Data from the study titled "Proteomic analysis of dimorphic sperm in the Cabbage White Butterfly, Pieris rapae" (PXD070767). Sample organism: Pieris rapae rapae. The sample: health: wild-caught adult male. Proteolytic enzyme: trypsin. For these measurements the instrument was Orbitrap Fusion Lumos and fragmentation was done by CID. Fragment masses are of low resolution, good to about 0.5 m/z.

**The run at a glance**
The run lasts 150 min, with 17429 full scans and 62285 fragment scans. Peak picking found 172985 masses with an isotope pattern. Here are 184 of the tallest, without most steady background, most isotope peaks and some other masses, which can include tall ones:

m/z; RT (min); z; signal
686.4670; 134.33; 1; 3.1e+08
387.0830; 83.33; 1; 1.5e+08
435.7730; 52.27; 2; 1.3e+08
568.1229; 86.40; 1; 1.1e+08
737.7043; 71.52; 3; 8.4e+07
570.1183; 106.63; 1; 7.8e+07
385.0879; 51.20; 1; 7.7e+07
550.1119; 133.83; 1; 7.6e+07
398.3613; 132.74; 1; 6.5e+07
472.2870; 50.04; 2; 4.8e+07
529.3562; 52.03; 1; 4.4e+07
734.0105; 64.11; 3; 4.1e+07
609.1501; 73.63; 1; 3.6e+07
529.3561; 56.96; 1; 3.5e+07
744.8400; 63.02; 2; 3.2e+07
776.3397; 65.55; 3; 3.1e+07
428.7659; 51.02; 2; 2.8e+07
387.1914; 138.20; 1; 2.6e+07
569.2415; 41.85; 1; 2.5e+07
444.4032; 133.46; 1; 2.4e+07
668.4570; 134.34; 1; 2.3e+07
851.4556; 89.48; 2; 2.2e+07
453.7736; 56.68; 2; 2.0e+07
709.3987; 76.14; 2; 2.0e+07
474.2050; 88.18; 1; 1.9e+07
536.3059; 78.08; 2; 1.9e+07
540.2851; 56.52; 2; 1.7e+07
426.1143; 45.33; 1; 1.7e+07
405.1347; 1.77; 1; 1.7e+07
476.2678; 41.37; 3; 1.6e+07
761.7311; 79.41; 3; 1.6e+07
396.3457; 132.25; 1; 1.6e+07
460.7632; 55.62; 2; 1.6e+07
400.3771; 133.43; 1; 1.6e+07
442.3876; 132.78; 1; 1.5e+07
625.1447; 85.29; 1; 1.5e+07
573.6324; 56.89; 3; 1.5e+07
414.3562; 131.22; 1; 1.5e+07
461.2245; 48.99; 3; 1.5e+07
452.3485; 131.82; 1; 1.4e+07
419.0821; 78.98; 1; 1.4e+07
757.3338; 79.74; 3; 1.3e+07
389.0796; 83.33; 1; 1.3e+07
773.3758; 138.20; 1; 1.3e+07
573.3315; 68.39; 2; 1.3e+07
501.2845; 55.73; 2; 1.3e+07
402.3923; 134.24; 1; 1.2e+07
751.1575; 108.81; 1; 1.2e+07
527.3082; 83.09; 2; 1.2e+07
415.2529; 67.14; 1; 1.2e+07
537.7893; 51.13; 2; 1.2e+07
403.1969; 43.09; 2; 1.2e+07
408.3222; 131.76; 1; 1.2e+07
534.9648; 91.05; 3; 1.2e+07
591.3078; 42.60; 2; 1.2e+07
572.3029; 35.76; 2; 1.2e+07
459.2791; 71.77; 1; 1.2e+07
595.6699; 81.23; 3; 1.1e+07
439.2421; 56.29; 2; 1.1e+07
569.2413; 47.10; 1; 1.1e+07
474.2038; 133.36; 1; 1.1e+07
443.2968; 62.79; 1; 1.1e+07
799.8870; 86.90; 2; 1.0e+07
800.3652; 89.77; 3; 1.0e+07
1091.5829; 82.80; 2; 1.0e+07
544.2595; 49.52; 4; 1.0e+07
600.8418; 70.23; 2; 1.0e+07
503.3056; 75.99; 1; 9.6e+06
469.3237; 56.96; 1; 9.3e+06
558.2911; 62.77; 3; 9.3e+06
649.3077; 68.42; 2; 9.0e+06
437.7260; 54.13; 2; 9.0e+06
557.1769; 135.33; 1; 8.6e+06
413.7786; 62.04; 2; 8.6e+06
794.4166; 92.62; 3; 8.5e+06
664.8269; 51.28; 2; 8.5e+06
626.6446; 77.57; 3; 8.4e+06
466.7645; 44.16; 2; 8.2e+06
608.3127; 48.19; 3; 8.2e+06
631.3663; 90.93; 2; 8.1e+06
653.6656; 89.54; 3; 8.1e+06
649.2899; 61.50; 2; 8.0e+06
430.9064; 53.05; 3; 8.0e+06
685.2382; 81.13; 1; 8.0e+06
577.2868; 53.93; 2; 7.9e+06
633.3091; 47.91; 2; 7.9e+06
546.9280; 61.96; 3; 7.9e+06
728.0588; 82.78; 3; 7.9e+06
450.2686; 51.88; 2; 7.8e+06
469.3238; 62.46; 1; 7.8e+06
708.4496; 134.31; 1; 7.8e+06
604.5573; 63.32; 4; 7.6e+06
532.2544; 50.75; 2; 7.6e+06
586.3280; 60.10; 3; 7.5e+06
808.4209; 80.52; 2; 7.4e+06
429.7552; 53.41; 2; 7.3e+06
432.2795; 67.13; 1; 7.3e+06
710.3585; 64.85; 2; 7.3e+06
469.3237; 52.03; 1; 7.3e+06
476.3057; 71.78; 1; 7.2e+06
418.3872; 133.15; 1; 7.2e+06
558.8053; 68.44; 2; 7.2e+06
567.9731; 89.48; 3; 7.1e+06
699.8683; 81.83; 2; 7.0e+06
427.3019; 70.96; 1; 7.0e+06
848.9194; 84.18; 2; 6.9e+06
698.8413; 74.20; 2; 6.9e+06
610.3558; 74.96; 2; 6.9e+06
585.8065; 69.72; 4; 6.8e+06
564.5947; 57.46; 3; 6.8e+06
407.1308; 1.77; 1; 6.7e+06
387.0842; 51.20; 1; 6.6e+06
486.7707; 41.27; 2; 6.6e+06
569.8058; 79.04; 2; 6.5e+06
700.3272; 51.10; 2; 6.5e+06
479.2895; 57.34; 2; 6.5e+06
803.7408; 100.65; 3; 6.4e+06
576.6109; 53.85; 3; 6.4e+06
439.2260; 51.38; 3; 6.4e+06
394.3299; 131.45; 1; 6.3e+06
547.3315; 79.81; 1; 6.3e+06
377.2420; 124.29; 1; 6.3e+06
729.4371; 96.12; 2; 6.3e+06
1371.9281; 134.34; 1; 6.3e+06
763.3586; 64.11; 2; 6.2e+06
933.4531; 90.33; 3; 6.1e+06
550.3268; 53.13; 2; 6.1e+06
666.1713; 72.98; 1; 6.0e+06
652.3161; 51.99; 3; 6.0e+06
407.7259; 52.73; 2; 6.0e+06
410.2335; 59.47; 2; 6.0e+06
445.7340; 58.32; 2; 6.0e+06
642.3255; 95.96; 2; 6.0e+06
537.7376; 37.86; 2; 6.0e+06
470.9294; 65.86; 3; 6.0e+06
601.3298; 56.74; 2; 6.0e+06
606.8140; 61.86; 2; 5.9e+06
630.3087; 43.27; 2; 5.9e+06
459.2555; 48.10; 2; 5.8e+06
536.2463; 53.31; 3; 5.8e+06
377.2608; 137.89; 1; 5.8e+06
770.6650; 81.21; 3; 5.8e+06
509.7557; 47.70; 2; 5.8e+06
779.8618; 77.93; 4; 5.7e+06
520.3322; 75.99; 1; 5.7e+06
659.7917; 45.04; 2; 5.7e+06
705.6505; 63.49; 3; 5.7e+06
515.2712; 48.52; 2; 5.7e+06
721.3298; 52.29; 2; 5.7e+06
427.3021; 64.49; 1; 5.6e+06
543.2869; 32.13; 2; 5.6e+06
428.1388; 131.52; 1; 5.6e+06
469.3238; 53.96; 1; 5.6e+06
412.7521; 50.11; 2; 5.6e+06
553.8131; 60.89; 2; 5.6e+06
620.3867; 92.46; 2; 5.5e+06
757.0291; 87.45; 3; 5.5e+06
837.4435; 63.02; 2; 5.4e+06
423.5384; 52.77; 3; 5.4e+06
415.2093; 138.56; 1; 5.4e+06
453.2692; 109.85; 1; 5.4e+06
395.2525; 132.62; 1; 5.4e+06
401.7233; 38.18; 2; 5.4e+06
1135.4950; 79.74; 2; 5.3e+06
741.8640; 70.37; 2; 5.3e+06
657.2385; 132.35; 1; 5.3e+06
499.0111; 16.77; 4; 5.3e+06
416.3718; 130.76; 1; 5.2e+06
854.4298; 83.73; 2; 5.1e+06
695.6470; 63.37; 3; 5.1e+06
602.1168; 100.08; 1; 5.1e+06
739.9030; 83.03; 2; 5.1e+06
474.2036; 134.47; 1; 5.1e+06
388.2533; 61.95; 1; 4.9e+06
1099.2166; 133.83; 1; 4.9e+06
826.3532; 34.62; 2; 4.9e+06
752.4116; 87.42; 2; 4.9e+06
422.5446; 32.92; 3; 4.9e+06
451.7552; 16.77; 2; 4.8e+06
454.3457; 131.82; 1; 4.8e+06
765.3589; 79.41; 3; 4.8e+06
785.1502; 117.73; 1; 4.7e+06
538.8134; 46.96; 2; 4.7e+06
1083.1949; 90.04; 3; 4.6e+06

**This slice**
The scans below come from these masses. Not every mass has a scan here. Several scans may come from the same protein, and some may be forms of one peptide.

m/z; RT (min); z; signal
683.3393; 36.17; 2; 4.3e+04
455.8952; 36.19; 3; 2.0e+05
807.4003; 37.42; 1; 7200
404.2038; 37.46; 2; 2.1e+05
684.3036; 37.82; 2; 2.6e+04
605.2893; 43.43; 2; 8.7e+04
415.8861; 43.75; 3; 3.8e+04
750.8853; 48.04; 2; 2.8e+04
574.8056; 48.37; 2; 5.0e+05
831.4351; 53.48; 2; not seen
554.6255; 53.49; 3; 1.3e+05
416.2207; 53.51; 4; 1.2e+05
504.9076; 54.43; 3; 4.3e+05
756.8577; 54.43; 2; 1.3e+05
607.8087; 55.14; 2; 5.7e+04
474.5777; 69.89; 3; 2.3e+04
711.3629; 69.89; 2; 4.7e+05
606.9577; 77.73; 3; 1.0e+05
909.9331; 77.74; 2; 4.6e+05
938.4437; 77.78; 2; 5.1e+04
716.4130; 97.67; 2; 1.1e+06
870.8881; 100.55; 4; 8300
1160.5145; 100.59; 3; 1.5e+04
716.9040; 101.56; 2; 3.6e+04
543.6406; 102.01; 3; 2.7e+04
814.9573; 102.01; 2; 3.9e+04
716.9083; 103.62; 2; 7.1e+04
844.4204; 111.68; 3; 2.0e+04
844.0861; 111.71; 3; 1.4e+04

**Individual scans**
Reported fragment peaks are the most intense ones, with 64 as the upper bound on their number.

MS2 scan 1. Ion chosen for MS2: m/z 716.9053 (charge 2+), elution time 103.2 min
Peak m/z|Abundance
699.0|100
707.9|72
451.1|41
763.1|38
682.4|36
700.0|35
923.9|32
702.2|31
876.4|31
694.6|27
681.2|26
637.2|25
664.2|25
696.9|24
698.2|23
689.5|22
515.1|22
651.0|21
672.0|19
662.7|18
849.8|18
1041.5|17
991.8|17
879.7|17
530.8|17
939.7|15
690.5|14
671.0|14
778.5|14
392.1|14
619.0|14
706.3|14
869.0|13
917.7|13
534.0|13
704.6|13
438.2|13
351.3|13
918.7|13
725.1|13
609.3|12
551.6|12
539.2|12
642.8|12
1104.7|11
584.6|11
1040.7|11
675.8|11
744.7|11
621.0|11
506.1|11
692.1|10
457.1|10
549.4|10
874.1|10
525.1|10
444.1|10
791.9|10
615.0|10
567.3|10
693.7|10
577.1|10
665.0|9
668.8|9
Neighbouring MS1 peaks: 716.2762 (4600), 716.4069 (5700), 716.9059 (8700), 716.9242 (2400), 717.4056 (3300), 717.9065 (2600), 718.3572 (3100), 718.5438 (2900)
Rank 1: LGAN(deam)SILDVVVFGK
Estimated probability: 35%
Fragment matches: y3 at 351.3, b5 at 444.1, y5 at 549.4, p-H2O^2 at 707.9, y8 at 876.4

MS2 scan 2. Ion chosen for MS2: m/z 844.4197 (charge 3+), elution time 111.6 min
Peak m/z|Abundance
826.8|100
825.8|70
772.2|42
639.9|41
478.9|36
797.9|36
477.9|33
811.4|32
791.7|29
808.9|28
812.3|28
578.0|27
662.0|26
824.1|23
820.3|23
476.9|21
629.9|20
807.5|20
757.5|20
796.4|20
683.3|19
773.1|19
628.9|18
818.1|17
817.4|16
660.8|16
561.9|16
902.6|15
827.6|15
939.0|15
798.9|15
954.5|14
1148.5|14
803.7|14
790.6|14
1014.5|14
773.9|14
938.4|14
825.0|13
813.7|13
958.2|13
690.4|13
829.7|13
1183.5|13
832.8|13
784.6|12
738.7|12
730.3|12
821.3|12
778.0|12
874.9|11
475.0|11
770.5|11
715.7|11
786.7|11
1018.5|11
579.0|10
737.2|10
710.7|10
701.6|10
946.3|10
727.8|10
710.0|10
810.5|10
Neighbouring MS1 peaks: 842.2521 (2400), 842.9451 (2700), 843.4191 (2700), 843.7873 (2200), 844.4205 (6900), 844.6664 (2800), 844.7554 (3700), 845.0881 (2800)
Rank 1: INYLGEDNVFSPEQITAMLFTK with an M+1 precursor
Estimated probability: 60%
Fragment matches: y11^2 at 639.9, y12^2 at 683.3, b6 at 690.4, y7 at 811.4, b9 at 1018.5, b10-NH3 at 1148.5

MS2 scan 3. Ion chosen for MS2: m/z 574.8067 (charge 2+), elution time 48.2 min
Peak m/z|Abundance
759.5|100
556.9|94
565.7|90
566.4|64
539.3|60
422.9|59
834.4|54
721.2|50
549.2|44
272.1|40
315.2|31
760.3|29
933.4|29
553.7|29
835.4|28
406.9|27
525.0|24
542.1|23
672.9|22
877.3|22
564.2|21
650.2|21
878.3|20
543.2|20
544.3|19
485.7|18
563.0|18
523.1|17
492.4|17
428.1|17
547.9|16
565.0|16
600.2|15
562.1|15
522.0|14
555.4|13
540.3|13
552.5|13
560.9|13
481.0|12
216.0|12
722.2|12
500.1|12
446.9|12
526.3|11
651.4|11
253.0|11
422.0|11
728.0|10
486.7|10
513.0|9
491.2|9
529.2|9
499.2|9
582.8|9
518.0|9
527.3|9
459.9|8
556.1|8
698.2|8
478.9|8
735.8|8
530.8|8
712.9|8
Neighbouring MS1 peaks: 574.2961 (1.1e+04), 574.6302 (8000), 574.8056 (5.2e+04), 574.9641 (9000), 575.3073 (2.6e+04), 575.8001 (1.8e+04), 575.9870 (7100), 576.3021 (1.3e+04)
Rank 1: NTVIATGGYPR
Estimated probability: 99%
Fragment matches: b2 at 216.0, y2 at 272.1, b3 at 315.2, b4 at 428.1, b5 at 499.2, y5 at 549.2, p-H2O^2 at 565.7, b6 at 600.2, y6 at 650.2, y6+i at 651.4, y7 at 721.2, y7+i at 722.2, y8 at 834.4, y8+i at 835.4, b9 at 877.3, y9 at 933.4

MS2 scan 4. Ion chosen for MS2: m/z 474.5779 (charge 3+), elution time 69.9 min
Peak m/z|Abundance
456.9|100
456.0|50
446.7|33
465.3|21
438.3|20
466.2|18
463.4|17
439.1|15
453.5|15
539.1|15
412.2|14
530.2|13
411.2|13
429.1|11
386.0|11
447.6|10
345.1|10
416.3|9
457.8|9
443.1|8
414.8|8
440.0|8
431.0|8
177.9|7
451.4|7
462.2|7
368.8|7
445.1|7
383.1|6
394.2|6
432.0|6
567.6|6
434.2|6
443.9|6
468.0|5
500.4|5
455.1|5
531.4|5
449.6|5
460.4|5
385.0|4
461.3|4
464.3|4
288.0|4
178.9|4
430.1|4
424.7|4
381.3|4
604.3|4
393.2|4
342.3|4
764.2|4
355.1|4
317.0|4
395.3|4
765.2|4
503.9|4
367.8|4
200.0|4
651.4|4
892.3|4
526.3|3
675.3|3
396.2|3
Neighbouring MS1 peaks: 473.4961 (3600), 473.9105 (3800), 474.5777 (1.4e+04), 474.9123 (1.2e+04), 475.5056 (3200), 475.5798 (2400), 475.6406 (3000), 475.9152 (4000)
Rank 1: YDC(cam)LVIGAGGAGLR
Estimated probability: 50%
Also possible: YDC(cam)LVLGAGGAGLR (50%)
Leucine and isoleucine cannot be told apart here.
Fragment matches for the leading candidate: y2 at 288.0, y3 at 345.1, b7^2 or a3 at 411.2, y4 at 416.3, b3 at 439.1, b8^2 at 446.7, y6 at 530.2, b11^2 at 539.1, b6 at 764.2, b8 at 892.3

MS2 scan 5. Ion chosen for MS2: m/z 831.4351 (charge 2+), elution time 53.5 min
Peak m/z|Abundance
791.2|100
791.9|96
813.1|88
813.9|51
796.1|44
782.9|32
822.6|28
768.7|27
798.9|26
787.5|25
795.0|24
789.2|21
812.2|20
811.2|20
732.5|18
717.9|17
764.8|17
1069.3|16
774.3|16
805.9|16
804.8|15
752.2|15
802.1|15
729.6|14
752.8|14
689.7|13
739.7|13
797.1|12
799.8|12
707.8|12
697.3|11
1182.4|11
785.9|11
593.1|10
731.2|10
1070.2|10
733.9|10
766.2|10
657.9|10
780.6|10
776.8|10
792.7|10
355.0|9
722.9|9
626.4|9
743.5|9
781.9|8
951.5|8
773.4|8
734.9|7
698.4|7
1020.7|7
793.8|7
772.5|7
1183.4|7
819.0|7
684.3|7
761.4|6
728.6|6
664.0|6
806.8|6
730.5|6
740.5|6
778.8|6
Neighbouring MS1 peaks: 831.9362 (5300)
Rank 1: TGHALLHTLYGYSTK
Estimated probability: 99%
Fragment matches: b6 at 593.1, p-H2O^2 at 822.6, y10 at 1182.4, y10+i at 1183.4

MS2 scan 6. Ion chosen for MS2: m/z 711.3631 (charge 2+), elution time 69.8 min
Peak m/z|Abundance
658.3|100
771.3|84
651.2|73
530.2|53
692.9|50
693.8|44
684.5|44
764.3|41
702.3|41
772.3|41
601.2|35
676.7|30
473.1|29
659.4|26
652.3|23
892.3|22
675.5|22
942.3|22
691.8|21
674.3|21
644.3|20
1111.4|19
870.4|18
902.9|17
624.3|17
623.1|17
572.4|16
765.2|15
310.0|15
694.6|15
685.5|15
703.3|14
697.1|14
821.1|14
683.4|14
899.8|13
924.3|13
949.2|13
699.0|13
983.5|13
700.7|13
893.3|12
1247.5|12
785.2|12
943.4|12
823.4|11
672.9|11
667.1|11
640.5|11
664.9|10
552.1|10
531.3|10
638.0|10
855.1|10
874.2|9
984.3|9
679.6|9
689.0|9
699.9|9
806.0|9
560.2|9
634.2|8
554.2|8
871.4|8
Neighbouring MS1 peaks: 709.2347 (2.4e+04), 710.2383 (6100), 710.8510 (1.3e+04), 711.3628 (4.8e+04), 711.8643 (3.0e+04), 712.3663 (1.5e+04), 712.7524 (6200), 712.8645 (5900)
Rank 1: YDC(cam)LVIGAGGAGLR
Estimated probability: 50%
Also possible: YDC(cam)LVLGAGGAGLR (50%)
Leucine and isoleucine cannot be told apart here.
Fragment matches for the leading candidate: y5 at 473.1, y6 at 530.2, y6+i at 531.3, b4 at 552.1, y12^2 at 572.4, y7 at 601.2, a5 at 623.1, b5 at 651.2, b5+i at 652.3, y8 at 658.3, y8+i at 659.4, p-H2O^2 at 702.3, b6 at 764.3, b6+i at 765.2, y9 at 771.3, y9+i at 772.3, y10 at 870.4, y10+i at 871.4, b8 at 892.3, b8+i at 893.3, b9 at 949.2, y11 at 983.5, y11+i at 984.3, b13 at 1247.5

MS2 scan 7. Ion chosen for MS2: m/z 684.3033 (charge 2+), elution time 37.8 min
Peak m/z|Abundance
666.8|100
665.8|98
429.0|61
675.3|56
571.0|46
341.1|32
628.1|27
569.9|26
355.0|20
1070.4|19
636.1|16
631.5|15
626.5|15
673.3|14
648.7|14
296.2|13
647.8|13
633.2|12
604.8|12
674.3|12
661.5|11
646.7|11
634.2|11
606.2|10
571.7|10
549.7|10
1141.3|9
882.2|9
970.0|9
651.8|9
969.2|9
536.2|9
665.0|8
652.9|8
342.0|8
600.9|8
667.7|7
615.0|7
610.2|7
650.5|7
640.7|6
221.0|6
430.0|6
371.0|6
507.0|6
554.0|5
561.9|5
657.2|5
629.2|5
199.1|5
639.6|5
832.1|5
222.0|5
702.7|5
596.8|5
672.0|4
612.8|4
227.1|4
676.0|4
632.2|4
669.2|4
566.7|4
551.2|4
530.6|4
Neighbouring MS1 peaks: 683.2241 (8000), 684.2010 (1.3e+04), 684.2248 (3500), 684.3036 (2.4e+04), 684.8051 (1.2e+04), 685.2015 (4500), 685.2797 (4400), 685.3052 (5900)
Rank 1: ILATSC(cam)DASC(cam)GGR
Estimated probability: 99%
Fragment matches: a2 at 199.1, b2 at 227.1, y5 at 536.2, y11^2 at 571.0, y12^2 or b6-H2O at 628.1, p-H2O^2 at 675.3, y8 at 882.2, y9 at 969.2, y10 at 1070.4, y11 at 1141.3

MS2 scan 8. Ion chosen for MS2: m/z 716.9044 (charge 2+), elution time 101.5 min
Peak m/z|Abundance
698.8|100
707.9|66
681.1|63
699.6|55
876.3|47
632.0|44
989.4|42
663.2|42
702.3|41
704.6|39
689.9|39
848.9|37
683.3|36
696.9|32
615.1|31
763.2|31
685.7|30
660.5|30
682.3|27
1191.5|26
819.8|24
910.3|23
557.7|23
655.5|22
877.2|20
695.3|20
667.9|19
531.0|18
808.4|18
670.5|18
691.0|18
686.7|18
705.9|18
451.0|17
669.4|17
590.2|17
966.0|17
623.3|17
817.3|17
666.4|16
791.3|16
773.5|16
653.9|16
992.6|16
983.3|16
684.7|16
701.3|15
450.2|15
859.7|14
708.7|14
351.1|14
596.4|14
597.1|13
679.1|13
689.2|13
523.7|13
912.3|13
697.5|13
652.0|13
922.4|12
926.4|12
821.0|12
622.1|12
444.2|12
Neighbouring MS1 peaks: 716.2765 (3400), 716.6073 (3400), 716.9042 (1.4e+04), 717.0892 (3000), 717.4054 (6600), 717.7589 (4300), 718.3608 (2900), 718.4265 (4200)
Rank 1: LGAN(deam)SILDVVVFGK
Estimated probability: 95%
Fragment matches: y3 at 351.1, b5 at 444.2, y4 at 450.2, y11^2 at 596.4, y12^2 at 632.0, y13^2 at 660.5, p-H2O^2 at 707.9, y7 at 763.2, y8 at 876.3, y8+i at 877.2, b10 at 983.3, y9 at 989.4, y11 at 1191.5

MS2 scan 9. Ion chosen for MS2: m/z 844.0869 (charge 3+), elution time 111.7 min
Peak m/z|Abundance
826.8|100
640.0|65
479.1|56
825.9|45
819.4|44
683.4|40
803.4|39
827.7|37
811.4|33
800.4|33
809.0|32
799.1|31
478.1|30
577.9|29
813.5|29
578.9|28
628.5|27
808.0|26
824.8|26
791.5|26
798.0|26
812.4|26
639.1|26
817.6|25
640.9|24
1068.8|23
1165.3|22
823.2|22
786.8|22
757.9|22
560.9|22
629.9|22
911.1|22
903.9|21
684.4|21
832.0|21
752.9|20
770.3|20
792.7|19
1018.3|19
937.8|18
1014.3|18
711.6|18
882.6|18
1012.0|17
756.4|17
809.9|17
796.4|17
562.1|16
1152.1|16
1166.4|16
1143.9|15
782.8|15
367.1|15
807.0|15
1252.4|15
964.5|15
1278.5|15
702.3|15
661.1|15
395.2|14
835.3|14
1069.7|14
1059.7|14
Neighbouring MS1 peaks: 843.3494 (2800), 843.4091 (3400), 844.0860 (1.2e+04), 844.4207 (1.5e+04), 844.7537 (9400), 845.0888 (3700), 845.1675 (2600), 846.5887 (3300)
Rank 1: INYLGEDNVFSPEQITAMLFTK
Estimated probability: 90%
Fragment matches: y3 at 395.2, y11^2 at 640.0, y12^2 at 683.4, y7 at 811.4, b16^2 at 911.1, b18^2 at 1012.0, y18^2 at 1014.3, b9 at 1018.3, b19-H2O^2 at 1059.7, b19^2 at 1068.8, y20^2 at 1152.1, y11 at 1278.5

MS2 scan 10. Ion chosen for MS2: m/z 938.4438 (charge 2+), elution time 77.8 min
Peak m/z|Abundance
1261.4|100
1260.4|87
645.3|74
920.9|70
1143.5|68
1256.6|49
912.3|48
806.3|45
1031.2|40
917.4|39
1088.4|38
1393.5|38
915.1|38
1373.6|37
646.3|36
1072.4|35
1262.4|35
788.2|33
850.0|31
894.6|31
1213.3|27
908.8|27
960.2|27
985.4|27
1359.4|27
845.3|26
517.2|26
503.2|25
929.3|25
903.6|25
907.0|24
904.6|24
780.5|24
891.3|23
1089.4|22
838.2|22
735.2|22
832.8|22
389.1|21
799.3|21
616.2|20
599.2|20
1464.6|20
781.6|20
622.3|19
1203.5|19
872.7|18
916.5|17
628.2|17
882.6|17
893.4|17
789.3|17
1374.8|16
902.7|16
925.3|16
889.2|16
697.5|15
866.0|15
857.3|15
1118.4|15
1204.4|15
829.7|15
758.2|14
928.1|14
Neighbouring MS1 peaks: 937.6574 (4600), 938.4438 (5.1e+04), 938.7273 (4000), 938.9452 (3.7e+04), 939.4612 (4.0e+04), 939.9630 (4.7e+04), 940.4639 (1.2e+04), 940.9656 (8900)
Rank 1: (cam)-GSDWLGDQDSIQQLTR
Estimated probability: 65%
Fragment matches: y3 at 389.1, y4 at 517.2, b5 at 616.2, y5-NH3 at 628.2, y5 at 645.3, y5+i at 646.3, y6 at 758.2, y13^2 at 780.5, b7 at 788.2, b7+i at 789.3, y7 at 845.3, p-H2O^2 at 929.3, b9 at 1031.2, y9 at 1088.4, y9+i at 1089.4, b10 at 1118.4, y10 at 1203.5, y10+i at 1204.4, b11-H2O at 1213.3, y11 at 1260.4, b12 at 1359.4, y12 at 1373.6

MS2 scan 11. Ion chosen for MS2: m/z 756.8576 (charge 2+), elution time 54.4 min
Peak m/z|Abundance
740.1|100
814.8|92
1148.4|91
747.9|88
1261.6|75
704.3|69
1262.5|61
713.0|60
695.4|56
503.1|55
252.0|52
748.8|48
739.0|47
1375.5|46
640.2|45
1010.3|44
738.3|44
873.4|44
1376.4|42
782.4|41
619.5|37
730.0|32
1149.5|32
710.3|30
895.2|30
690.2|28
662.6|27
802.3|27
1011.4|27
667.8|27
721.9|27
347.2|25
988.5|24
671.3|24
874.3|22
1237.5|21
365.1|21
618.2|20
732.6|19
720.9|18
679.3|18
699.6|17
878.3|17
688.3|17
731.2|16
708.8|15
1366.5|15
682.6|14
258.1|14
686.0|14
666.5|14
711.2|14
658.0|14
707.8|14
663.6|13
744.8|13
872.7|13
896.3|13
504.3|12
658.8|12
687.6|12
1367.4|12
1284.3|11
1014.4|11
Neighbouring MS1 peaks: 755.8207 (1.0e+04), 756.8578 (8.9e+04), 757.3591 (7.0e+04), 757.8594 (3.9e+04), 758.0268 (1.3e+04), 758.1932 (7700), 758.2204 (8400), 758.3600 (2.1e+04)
Rank 1: HNIC(cam)DAAIDNLEK
Estimated probability: 99%
Fragment matches: b2 at 252.0, y2-H2O at 258.1, b3-H2O or b6-H2O^2 at 347.2, b3 at 365.1, y4 at 503.1, y4+i at 504.3, y5 at 618.2, b5 at 640.2, y12-H2O^2 at 679.3, y12^2 at 688.3, y6 at 731.2, p-H2O^2 at 747.9, b7 at 782.4, y7 at 802.3, y8 at 873.4, y8+i at 874.3, b8-NH3 at 878.3, b8 at 895.2, b8+i at 896.3, y9 at 988.5, b9 at 1010.3, b9+i at 1011.4, y10 at 1148.4, y10+i at 1149.5, b11 at 1237.5, y11 at 1261.6, y11+i at 1262.5, b12 at 1366.5, b12+i at 1367.4, y12 at 1375.5, y12+i at 1376.4

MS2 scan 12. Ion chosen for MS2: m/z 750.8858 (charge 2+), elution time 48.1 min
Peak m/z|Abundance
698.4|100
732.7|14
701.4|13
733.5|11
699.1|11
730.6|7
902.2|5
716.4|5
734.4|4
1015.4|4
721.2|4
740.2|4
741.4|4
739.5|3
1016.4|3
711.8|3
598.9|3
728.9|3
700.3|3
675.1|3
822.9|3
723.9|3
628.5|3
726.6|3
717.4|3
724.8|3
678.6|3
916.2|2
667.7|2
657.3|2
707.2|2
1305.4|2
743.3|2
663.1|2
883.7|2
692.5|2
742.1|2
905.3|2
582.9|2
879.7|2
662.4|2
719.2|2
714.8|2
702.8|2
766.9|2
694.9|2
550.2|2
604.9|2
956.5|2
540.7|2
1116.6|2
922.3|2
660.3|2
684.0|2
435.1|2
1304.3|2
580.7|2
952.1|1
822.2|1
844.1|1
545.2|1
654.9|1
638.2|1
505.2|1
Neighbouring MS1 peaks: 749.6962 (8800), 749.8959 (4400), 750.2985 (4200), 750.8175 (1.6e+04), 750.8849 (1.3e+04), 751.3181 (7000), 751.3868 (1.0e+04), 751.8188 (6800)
Rank 1: VPSTTLNQDEAVAR
Estimated probability: 90%
Fragment matches: y13^2 at 701.4, y8 at 902.2, y9 at 1015.4

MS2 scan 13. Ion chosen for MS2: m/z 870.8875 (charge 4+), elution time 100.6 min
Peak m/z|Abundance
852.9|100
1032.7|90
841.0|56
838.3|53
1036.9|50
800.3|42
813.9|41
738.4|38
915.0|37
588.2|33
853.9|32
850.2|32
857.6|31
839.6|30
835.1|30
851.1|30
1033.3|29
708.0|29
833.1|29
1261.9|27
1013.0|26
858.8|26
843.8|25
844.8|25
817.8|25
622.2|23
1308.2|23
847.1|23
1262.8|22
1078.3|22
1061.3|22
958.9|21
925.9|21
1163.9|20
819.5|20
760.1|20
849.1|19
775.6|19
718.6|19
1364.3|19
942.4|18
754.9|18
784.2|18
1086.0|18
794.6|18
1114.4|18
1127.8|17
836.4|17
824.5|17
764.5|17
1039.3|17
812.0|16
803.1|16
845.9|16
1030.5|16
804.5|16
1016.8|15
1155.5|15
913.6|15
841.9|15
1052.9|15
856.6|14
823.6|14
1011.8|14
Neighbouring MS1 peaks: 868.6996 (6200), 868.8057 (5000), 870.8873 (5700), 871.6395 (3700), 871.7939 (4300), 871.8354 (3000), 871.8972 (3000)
Rank 1: none found

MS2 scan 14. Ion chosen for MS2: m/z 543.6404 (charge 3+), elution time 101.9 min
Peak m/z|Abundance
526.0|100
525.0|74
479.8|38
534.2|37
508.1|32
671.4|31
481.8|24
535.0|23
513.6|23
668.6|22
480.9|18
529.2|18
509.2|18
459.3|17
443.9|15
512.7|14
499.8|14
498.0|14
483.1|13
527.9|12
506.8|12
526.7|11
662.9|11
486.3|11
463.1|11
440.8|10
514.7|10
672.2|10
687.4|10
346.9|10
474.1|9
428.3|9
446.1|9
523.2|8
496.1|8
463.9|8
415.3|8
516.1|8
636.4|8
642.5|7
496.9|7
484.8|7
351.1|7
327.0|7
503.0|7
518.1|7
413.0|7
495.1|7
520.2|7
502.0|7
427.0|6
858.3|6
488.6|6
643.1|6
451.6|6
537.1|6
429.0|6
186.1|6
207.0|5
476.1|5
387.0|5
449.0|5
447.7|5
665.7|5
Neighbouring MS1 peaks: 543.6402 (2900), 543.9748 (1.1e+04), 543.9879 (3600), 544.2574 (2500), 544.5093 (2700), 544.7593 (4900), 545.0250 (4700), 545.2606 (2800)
Rank 1: NALFDAAAIAGLNVLR
Estimated probability: 98%
Fragment matches: b2 at 186.1, y8^2 or b4-H2O at 428.3, b4 at 446.1, b10^2 at 479.8, b11^2 at 508.1, y6 or b14^2 at 671.4

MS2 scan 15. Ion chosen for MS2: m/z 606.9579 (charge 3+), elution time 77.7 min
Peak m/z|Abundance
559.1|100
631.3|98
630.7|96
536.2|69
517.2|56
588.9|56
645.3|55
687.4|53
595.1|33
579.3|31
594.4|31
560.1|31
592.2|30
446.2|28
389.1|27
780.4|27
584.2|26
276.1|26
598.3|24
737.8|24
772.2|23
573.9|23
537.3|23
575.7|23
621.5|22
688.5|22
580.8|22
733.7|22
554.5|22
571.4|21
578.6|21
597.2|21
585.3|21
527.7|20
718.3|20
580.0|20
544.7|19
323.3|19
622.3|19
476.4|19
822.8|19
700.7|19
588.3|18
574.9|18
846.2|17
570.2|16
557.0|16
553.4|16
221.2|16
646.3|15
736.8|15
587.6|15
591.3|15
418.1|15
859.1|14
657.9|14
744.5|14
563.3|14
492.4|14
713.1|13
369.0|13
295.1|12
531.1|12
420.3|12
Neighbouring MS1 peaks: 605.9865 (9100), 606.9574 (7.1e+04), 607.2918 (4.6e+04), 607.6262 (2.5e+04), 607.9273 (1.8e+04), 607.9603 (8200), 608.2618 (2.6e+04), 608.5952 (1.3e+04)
Rank 1: GSDWLGDQDSIQQLTR
Estimated probability: 99%
Fragment matches: y2 at 276.1, y3 at 389.1, b4 at 446.2, y4 at 517.2, b10^2 or a5 at 531.1, y9^2 at 544.7, b5 at 559.1, b5+i at 560.1, y11^2 at 630.7, y5 at 645.3, y5+i at 646.3, y12^2 at 687.4, y13^2 at 780.4, b15^2 at 822.8, b8 at 859.1

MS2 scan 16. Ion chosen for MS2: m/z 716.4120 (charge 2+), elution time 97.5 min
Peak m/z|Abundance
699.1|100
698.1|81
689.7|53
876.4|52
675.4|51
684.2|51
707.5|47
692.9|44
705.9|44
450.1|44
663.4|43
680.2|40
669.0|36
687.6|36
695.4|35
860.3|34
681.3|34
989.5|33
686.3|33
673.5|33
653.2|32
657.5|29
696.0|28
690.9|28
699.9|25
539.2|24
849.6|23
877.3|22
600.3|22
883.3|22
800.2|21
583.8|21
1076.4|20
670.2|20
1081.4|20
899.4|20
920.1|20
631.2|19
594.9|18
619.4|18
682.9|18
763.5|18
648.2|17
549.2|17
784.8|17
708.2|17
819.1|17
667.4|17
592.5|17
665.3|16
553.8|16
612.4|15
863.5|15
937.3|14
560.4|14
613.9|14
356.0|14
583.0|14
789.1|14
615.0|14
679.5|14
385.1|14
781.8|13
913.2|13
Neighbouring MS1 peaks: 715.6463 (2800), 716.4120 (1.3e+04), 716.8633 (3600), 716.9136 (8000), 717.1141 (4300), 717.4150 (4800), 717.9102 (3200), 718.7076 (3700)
Compared with scan 8, the neutral mass is about 0.98 Da lighter. The peaks in common include that scan's y4, y7, y8 and y9.
Rank 1: LGANSILDVVVFGK
Estimated probability: 99%
Fragment matches: b4 at 356.0, y4 at 450.1, b6-NH3 at 539.2, y5 at 549.2, y6 at 648.2, p-H2O^2 at 707.5, y7 at 763.5, y8 at 876.4, y8+i at 877.3, b9 at 883.3, y9 at 989.5, y10 at 1076.4, b11 at 1081.4

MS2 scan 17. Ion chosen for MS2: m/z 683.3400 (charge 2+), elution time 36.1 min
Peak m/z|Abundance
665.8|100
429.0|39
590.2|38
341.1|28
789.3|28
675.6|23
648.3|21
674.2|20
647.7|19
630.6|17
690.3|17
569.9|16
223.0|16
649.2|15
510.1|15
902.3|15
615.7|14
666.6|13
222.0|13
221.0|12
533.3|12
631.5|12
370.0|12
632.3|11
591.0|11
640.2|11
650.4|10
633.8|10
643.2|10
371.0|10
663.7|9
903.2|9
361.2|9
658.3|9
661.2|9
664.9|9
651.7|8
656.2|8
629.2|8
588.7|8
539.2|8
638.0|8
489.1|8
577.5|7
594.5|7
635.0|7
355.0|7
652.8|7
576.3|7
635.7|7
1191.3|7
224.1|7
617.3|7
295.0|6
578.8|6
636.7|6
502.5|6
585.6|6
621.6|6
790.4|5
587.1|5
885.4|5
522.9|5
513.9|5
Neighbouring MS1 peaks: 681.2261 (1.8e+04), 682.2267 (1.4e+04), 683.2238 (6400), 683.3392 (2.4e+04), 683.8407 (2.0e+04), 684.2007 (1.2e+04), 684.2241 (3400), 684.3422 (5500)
Rank 1: GEGGYLVNSEGKR
Estimated probability: 99%
Fragment matches: y4 at 489.1, y9^2 at 533.3, y5 at 576.3, y11^2 at 590.2, b7-H2O at 658.3, p-H2O^2 at 674.2, y6 at 690.3, y7 at 789.3, y8-NH3 at 885.4, y8 at 902.3, y8+i at 903.2, b12 at 1191.3

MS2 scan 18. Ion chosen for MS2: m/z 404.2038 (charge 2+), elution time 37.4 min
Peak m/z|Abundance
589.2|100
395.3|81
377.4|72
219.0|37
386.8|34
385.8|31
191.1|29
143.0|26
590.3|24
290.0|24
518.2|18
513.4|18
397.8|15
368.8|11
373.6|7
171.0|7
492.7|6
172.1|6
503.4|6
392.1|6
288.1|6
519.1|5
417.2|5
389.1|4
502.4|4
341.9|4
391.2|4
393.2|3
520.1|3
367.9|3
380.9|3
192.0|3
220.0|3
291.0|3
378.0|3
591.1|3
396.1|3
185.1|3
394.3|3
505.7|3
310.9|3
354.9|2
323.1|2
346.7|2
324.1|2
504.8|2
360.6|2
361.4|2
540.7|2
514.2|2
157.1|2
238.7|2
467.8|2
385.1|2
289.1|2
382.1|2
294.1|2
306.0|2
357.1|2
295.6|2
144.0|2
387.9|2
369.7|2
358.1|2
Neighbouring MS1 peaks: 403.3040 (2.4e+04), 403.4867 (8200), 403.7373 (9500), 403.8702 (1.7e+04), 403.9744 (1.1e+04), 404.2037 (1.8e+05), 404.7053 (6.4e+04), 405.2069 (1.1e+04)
Rank 1: SMATEIR
Estimated probability: 95%
Fragment matches: y1-H2O at 157.1, a2 at 191.1, b2 at 219.0, y2 at 288.1, b3 at 290.0, b4 at 391.2, p-H2O^2 at 395.3, y3 at 417.2, y4 at 518.2, y4+i at 519.1, y5 at 589.2, y5+i at 590.3

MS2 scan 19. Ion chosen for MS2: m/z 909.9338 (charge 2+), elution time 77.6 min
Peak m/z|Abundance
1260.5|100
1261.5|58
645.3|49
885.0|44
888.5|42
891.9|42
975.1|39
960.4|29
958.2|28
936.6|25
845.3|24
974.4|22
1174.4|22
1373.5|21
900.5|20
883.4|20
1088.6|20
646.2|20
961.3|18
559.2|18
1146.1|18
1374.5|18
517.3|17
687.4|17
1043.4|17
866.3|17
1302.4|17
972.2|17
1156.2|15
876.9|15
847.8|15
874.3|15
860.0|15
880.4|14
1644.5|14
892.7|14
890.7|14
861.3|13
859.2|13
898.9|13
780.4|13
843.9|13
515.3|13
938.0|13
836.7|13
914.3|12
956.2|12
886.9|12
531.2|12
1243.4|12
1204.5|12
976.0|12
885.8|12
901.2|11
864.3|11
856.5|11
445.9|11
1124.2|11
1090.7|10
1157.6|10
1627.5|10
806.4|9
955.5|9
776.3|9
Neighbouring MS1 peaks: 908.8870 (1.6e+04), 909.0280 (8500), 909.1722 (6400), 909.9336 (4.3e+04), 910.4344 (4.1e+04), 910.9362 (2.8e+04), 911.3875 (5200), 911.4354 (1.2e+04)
Same neutral mass as scan 15, in a different charge state and at about the same time. Shared peaks include scan 15's b5, b8, y4, y5, y12^2 and y13^2.
Rank 1: GSDWLGDQDSIQQLTR
Estimated probability: 99%
Fragment matches: y4 at 517.3, a5 at 531.2, b5 at 559.2, y5 at 645.3, y5+i at 646.2, y12^2 at 687.4, y13^2 at 780.4, y7 at 845.3, b8 at 859.2, b9-H2O at 956.2, y8 at 960.4, y8+i at 961.3, b9 at 974.4, y9 at 1088.6, b11 at 1174.4, y11 at 1260.5, y11+i at 1261.5, b12 at 1302.4, y12 at 1373.5, y12+i at 1374.5

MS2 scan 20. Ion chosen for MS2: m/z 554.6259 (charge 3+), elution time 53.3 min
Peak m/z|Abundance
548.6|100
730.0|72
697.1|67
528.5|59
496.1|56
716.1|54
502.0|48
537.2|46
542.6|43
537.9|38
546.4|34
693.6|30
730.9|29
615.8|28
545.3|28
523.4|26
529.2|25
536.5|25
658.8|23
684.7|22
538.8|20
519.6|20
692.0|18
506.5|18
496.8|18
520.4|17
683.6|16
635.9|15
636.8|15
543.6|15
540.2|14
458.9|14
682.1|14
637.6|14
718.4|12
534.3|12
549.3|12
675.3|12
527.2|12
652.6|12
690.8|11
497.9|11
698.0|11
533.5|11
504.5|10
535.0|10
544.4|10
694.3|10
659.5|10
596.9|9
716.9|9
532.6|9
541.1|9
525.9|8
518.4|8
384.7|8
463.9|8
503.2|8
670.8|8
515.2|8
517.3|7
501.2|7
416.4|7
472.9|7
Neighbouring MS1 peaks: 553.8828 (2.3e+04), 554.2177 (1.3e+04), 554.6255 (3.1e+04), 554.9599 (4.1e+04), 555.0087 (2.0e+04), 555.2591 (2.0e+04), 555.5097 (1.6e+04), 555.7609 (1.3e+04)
Rank 1: TGHALLHTLYGYSTK
Estimated probability: 85%
Fragment matches: b9^2 at 472.9, y13^3 at 502.0, p-H2O^3 at 548.6, y6 at 718.4

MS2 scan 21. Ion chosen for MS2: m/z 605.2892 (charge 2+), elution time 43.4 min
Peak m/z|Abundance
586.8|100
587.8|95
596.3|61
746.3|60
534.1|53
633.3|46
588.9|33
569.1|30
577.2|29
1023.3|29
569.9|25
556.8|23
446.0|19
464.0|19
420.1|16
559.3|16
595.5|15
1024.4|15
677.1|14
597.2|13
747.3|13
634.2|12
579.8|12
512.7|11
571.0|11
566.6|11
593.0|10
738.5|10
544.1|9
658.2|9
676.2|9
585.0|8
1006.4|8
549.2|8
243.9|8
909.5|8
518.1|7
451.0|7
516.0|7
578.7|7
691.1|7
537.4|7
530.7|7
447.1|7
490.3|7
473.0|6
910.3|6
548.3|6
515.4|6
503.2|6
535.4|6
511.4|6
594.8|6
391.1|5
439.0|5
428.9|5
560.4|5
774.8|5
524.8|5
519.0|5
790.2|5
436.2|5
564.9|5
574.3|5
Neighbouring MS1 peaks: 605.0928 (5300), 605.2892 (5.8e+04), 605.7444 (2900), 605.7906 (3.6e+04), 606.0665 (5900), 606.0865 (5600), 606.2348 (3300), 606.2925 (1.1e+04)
Compared with scan 17, the neutral mass is about 156.10 Da lighter. Shifted by that mass: scan 17's y5 to 420.1 (y4 here), y6 to 534.1 (y5 here), y7 to 633.3 (y6 here), y8 to 746.3 (y7 here).
Rank 1: GEGGYLVNSEGK
Estimated probability: 99%
Fragment matches: b3 at 243.9, y4 at 420.1, a5 at 436.2, b5-H2O at 446.0, b5-H2O+i at 447.1, b5 at 464.0, y5-H2O at 516.0, y5 at 534.1, a6 at 549.2, b6 at 577.2, p-H2O^2 at 596.3, y6 at 633.3, y6+i at 634.2, b7-H2O at 658.2, b7 at 676.2, y7 at 746.3, y7+i at 747.3, b8 at 790.2, y8 at 909.5, b10 at 1006.4, y10 at 1023.3, y10+i at 1024.4

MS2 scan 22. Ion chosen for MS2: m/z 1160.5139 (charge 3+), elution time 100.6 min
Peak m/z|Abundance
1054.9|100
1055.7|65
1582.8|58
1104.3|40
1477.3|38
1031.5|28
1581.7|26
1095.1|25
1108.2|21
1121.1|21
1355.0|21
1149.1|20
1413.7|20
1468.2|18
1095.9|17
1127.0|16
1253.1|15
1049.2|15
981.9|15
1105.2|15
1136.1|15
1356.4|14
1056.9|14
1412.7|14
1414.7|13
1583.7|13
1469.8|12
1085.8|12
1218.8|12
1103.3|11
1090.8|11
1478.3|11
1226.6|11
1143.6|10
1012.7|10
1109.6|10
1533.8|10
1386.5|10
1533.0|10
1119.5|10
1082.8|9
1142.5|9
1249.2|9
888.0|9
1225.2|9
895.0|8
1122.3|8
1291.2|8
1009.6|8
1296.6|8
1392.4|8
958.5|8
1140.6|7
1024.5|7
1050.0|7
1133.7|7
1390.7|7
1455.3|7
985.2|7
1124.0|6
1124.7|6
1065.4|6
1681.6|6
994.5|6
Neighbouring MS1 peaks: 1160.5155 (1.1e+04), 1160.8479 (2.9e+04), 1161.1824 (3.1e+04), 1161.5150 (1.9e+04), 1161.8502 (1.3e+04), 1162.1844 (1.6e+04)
Rank 1: LGFPLQDMEFIQFHPTGMYGSGC(cam)LMTEGC(cam)R
Estimated probability: 90%
Fragment matches: b9 at 1031.5, y27^3 at 1054.9, y9-H2O at 1065.4, y19^2 at 1095.1, y28^3 at 1104.3, b19^2 at 1127.0, b22-H2O^2 at 1218.8, y21^2 at 1225.2, y23^2 or b24-H2O^2 at 1355.0, y12 at 1390.7, y24^2 at 1412.7, y27^2 at 1581.7

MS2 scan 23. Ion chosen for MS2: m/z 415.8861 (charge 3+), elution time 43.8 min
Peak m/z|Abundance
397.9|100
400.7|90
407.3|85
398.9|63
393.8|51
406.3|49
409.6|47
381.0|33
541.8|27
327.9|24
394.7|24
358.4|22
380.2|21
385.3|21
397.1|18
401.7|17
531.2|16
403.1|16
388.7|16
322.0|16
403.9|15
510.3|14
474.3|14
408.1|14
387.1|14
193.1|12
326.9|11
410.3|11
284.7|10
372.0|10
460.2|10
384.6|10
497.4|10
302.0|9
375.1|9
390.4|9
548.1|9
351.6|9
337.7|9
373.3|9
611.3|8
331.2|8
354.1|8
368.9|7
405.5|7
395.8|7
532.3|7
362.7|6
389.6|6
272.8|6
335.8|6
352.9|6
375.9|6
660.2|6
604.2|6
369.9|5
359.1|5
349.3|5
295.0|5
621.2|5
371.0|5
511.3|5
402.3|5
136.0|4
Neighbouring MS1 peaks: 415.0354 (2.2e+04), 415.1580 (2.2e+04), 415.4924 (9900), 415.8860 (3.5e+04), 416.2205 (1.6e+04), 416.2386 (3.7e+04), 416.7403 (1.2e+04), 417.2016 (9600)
Rank 1: YAHLTEAEIAK
Estimated probability: 98%
Fragment matches: y3 at 331.2, b6^2 at 358.4, y7^2 at 381.0, b7^2 at 393.8, y4 at 460.2, y5 at 531.2, y5+i at 532.3, y6 at 660.2

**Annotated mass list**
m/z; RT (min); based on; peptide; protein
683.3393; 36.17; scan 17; GEGGYLVNSEGKR; Succinate dehydrogenase [ubiquinone] flavoprotein subunit, mitochondrial (A0A9P0TV30)
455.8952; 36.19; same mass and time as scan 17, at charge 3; GEGGYLVNSEGKR; Succinate dehydrogenase [ubiquinone] flavoprotein subunit, mitochondrial (A0A9P0TV30)
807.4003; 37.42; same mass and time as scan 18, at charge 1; SMATEIR; Succinate dehydrogenase [ubiquinone] flavoprotein subunit, mitochondrial (A0A9P0TV30)
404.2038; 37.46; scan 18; SMATEIR; Succinate dehydrogenase [ubiquinone] flavoprotein subunit, mitochondrial (A0A9P0TV30)
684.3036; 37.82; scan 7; ILATSC(cam)DASC(cam)GGR; 97 kDa heat shock protein (A0A9P0XG11)
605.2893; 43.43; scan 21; GEGGYLVNSEGK; Succinate dehydrogenase [ubiquinone] flavoprotein subunit, mitochondrial (A0A9P0TV30)
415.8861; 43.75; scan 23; YAHLTEAEIAK; 97 kDa heat shock protein (A0A9P0XG11)
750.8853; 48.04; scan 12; VPSTTLNQDEAVAR; 97 kDa heat shock protein (A0A9P0XG11)
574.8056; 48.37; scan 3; NTVIATGGYPR; Succinate dehydrogenase [ubiquinone] flavoprotein subunit, mitochondrial (A0A9P0TV30)
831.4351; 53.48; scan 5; TGHALLHTLYGYSTK; Succinate dehydrogenase [ubiquinone] flavoprotein subunit, mitochondrial (A0A9P0TV30)
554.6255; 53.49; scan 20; TGHALLHTLYGYSTK; Succinate dehydrogenase [ubiquinone] flavoprotein subunit, mitochondrial (A0A9P0TV30)
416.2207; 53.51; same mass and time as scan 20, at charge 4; TGHALLHTLYGYSTK; Succinate dehydrogenase [ubiquinone] flavoprotein subunit, mitochondrial (A0A9P0TV30)
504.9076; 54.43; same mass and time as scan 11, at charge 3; HNIC(cam)DAAIDNLEK; Succinate dehydrogenase [ubiquinone] flavoprotein subunit, mitochondrial (A0A9P0TV30)
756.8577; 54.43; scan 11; HNIC(cam)DAAIDNLEK; Succinate dehydrogenase [ubiquinone] flavoprotein subunit, mitochondrial (A0A9P0TV30)
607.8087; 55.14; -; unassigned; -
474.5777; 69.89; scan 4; YDC(cam)LVIGAGGAGLR (I or L uncertain); Succinate dehydrogenase [ubiquinone] flavoprotein subunit, mitochondrial (A0A9P0TV30)
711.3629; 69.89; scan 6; YDC(cam)LVIGAGGAGLR (I or L uncertain); Succinate dehydrogenase [ubiquinone] flavoprotein subunit, mitochondrial (A0A9P0TV30)
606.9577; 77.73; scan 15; GSDWLGDQDSIQQLTR; Succinate dehydrogenase [ubiquinone] flavoprotein subunit, mitochondrial (A0A9P0TV30)
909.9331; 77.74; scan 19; GSDWLGDQDSIQQLTR; Succinate dehydrogenase [ubiquinone] flavoprotein subunit, mitochondrial (A0A9P0TV30)
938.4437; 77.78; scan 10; (cam)-GSDWLGDQDSIQQLTR (uncertain); Succinate dehydrogenase [ubiquinone] flavoprotein subunit, mitochondrial (A0A9P0TV30), if the peptide is right
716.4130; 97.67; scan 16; LGANSILDVVVFGK; Succinate dehydrogenase [ubiquinone] flavoprotein subunit, mitochondrial (A0A9P0TV30)
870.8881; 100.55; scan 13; unassigned; -
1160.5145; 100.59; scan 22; LGFPLQDMEFIQFHPTGMYGSGC(cam)LMTEGC(cam)R; Succinate dehydrogenase [ubiquinone] flavoprotein subunit, mitochondrial (A0A9P0TV30)
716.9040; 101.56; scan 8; LGAN(deam)SILDVVVFGK; Succinate dehydrogenase [ubiquinone] flavoprotein subunit, mitochondrial (A0A9P0TV30)
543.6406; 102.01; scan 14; NALFDAAAIAGLNVLR; 97 kDa heat shock protein (A0A9P0XG11)
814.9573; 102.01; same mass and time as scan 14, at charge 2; NALFDAAAIAGLNVLR; 97 kDa heat shock protein (A0A9P0XG11)
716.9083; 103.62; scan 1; LGAN(deam)SILDVVVFGK (only a guess); Succinate dehydrogenase [ubiquinone] flavoprotein subunit, mitochondrial (A0A9P0TV30), if the peptide is right
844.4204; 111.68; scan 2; INYLGEDNVFSPEQITAMLFTK with an M+1 precursor (uncertain); 97 kDa heat shock protein (A0A9P0XG11), if the peptide is right
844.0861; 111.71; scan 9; INYLGEDNVFSPEQITAMLFTK; 97 kDa heat shock protein (A0A9P0XG11)

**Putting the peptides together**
- Scans 3, 4, 5, 6, 8, 11, 15, 16, 17, 18, 19, 20, 21 and 22: 10 peptides of Succinate dehydrogenase [ubiquinone] flavoprotein subunit, mitochondrial (PIBRA_LOCUS14435, A0A9P0TV30, Pieris brassicae). These scans cover residues 46-59, 113-128, 179-193, 235-245, 267-309, 330-336, 435-448 and 469-481 of its 646 residues. Scans 1 and 10 may belong here too.
- Scans 7, 9, 12, 14 and 23: 5 peptides of 97 kDa heat shock protein (PIBRA_LOCUS9755, A0A9P0XG11, Pieris brassicae). These scans cover residues 106-127, 157-172, 225-237, 364-377 and 707-717 of its 803 residues. Scan 2 may belong here too.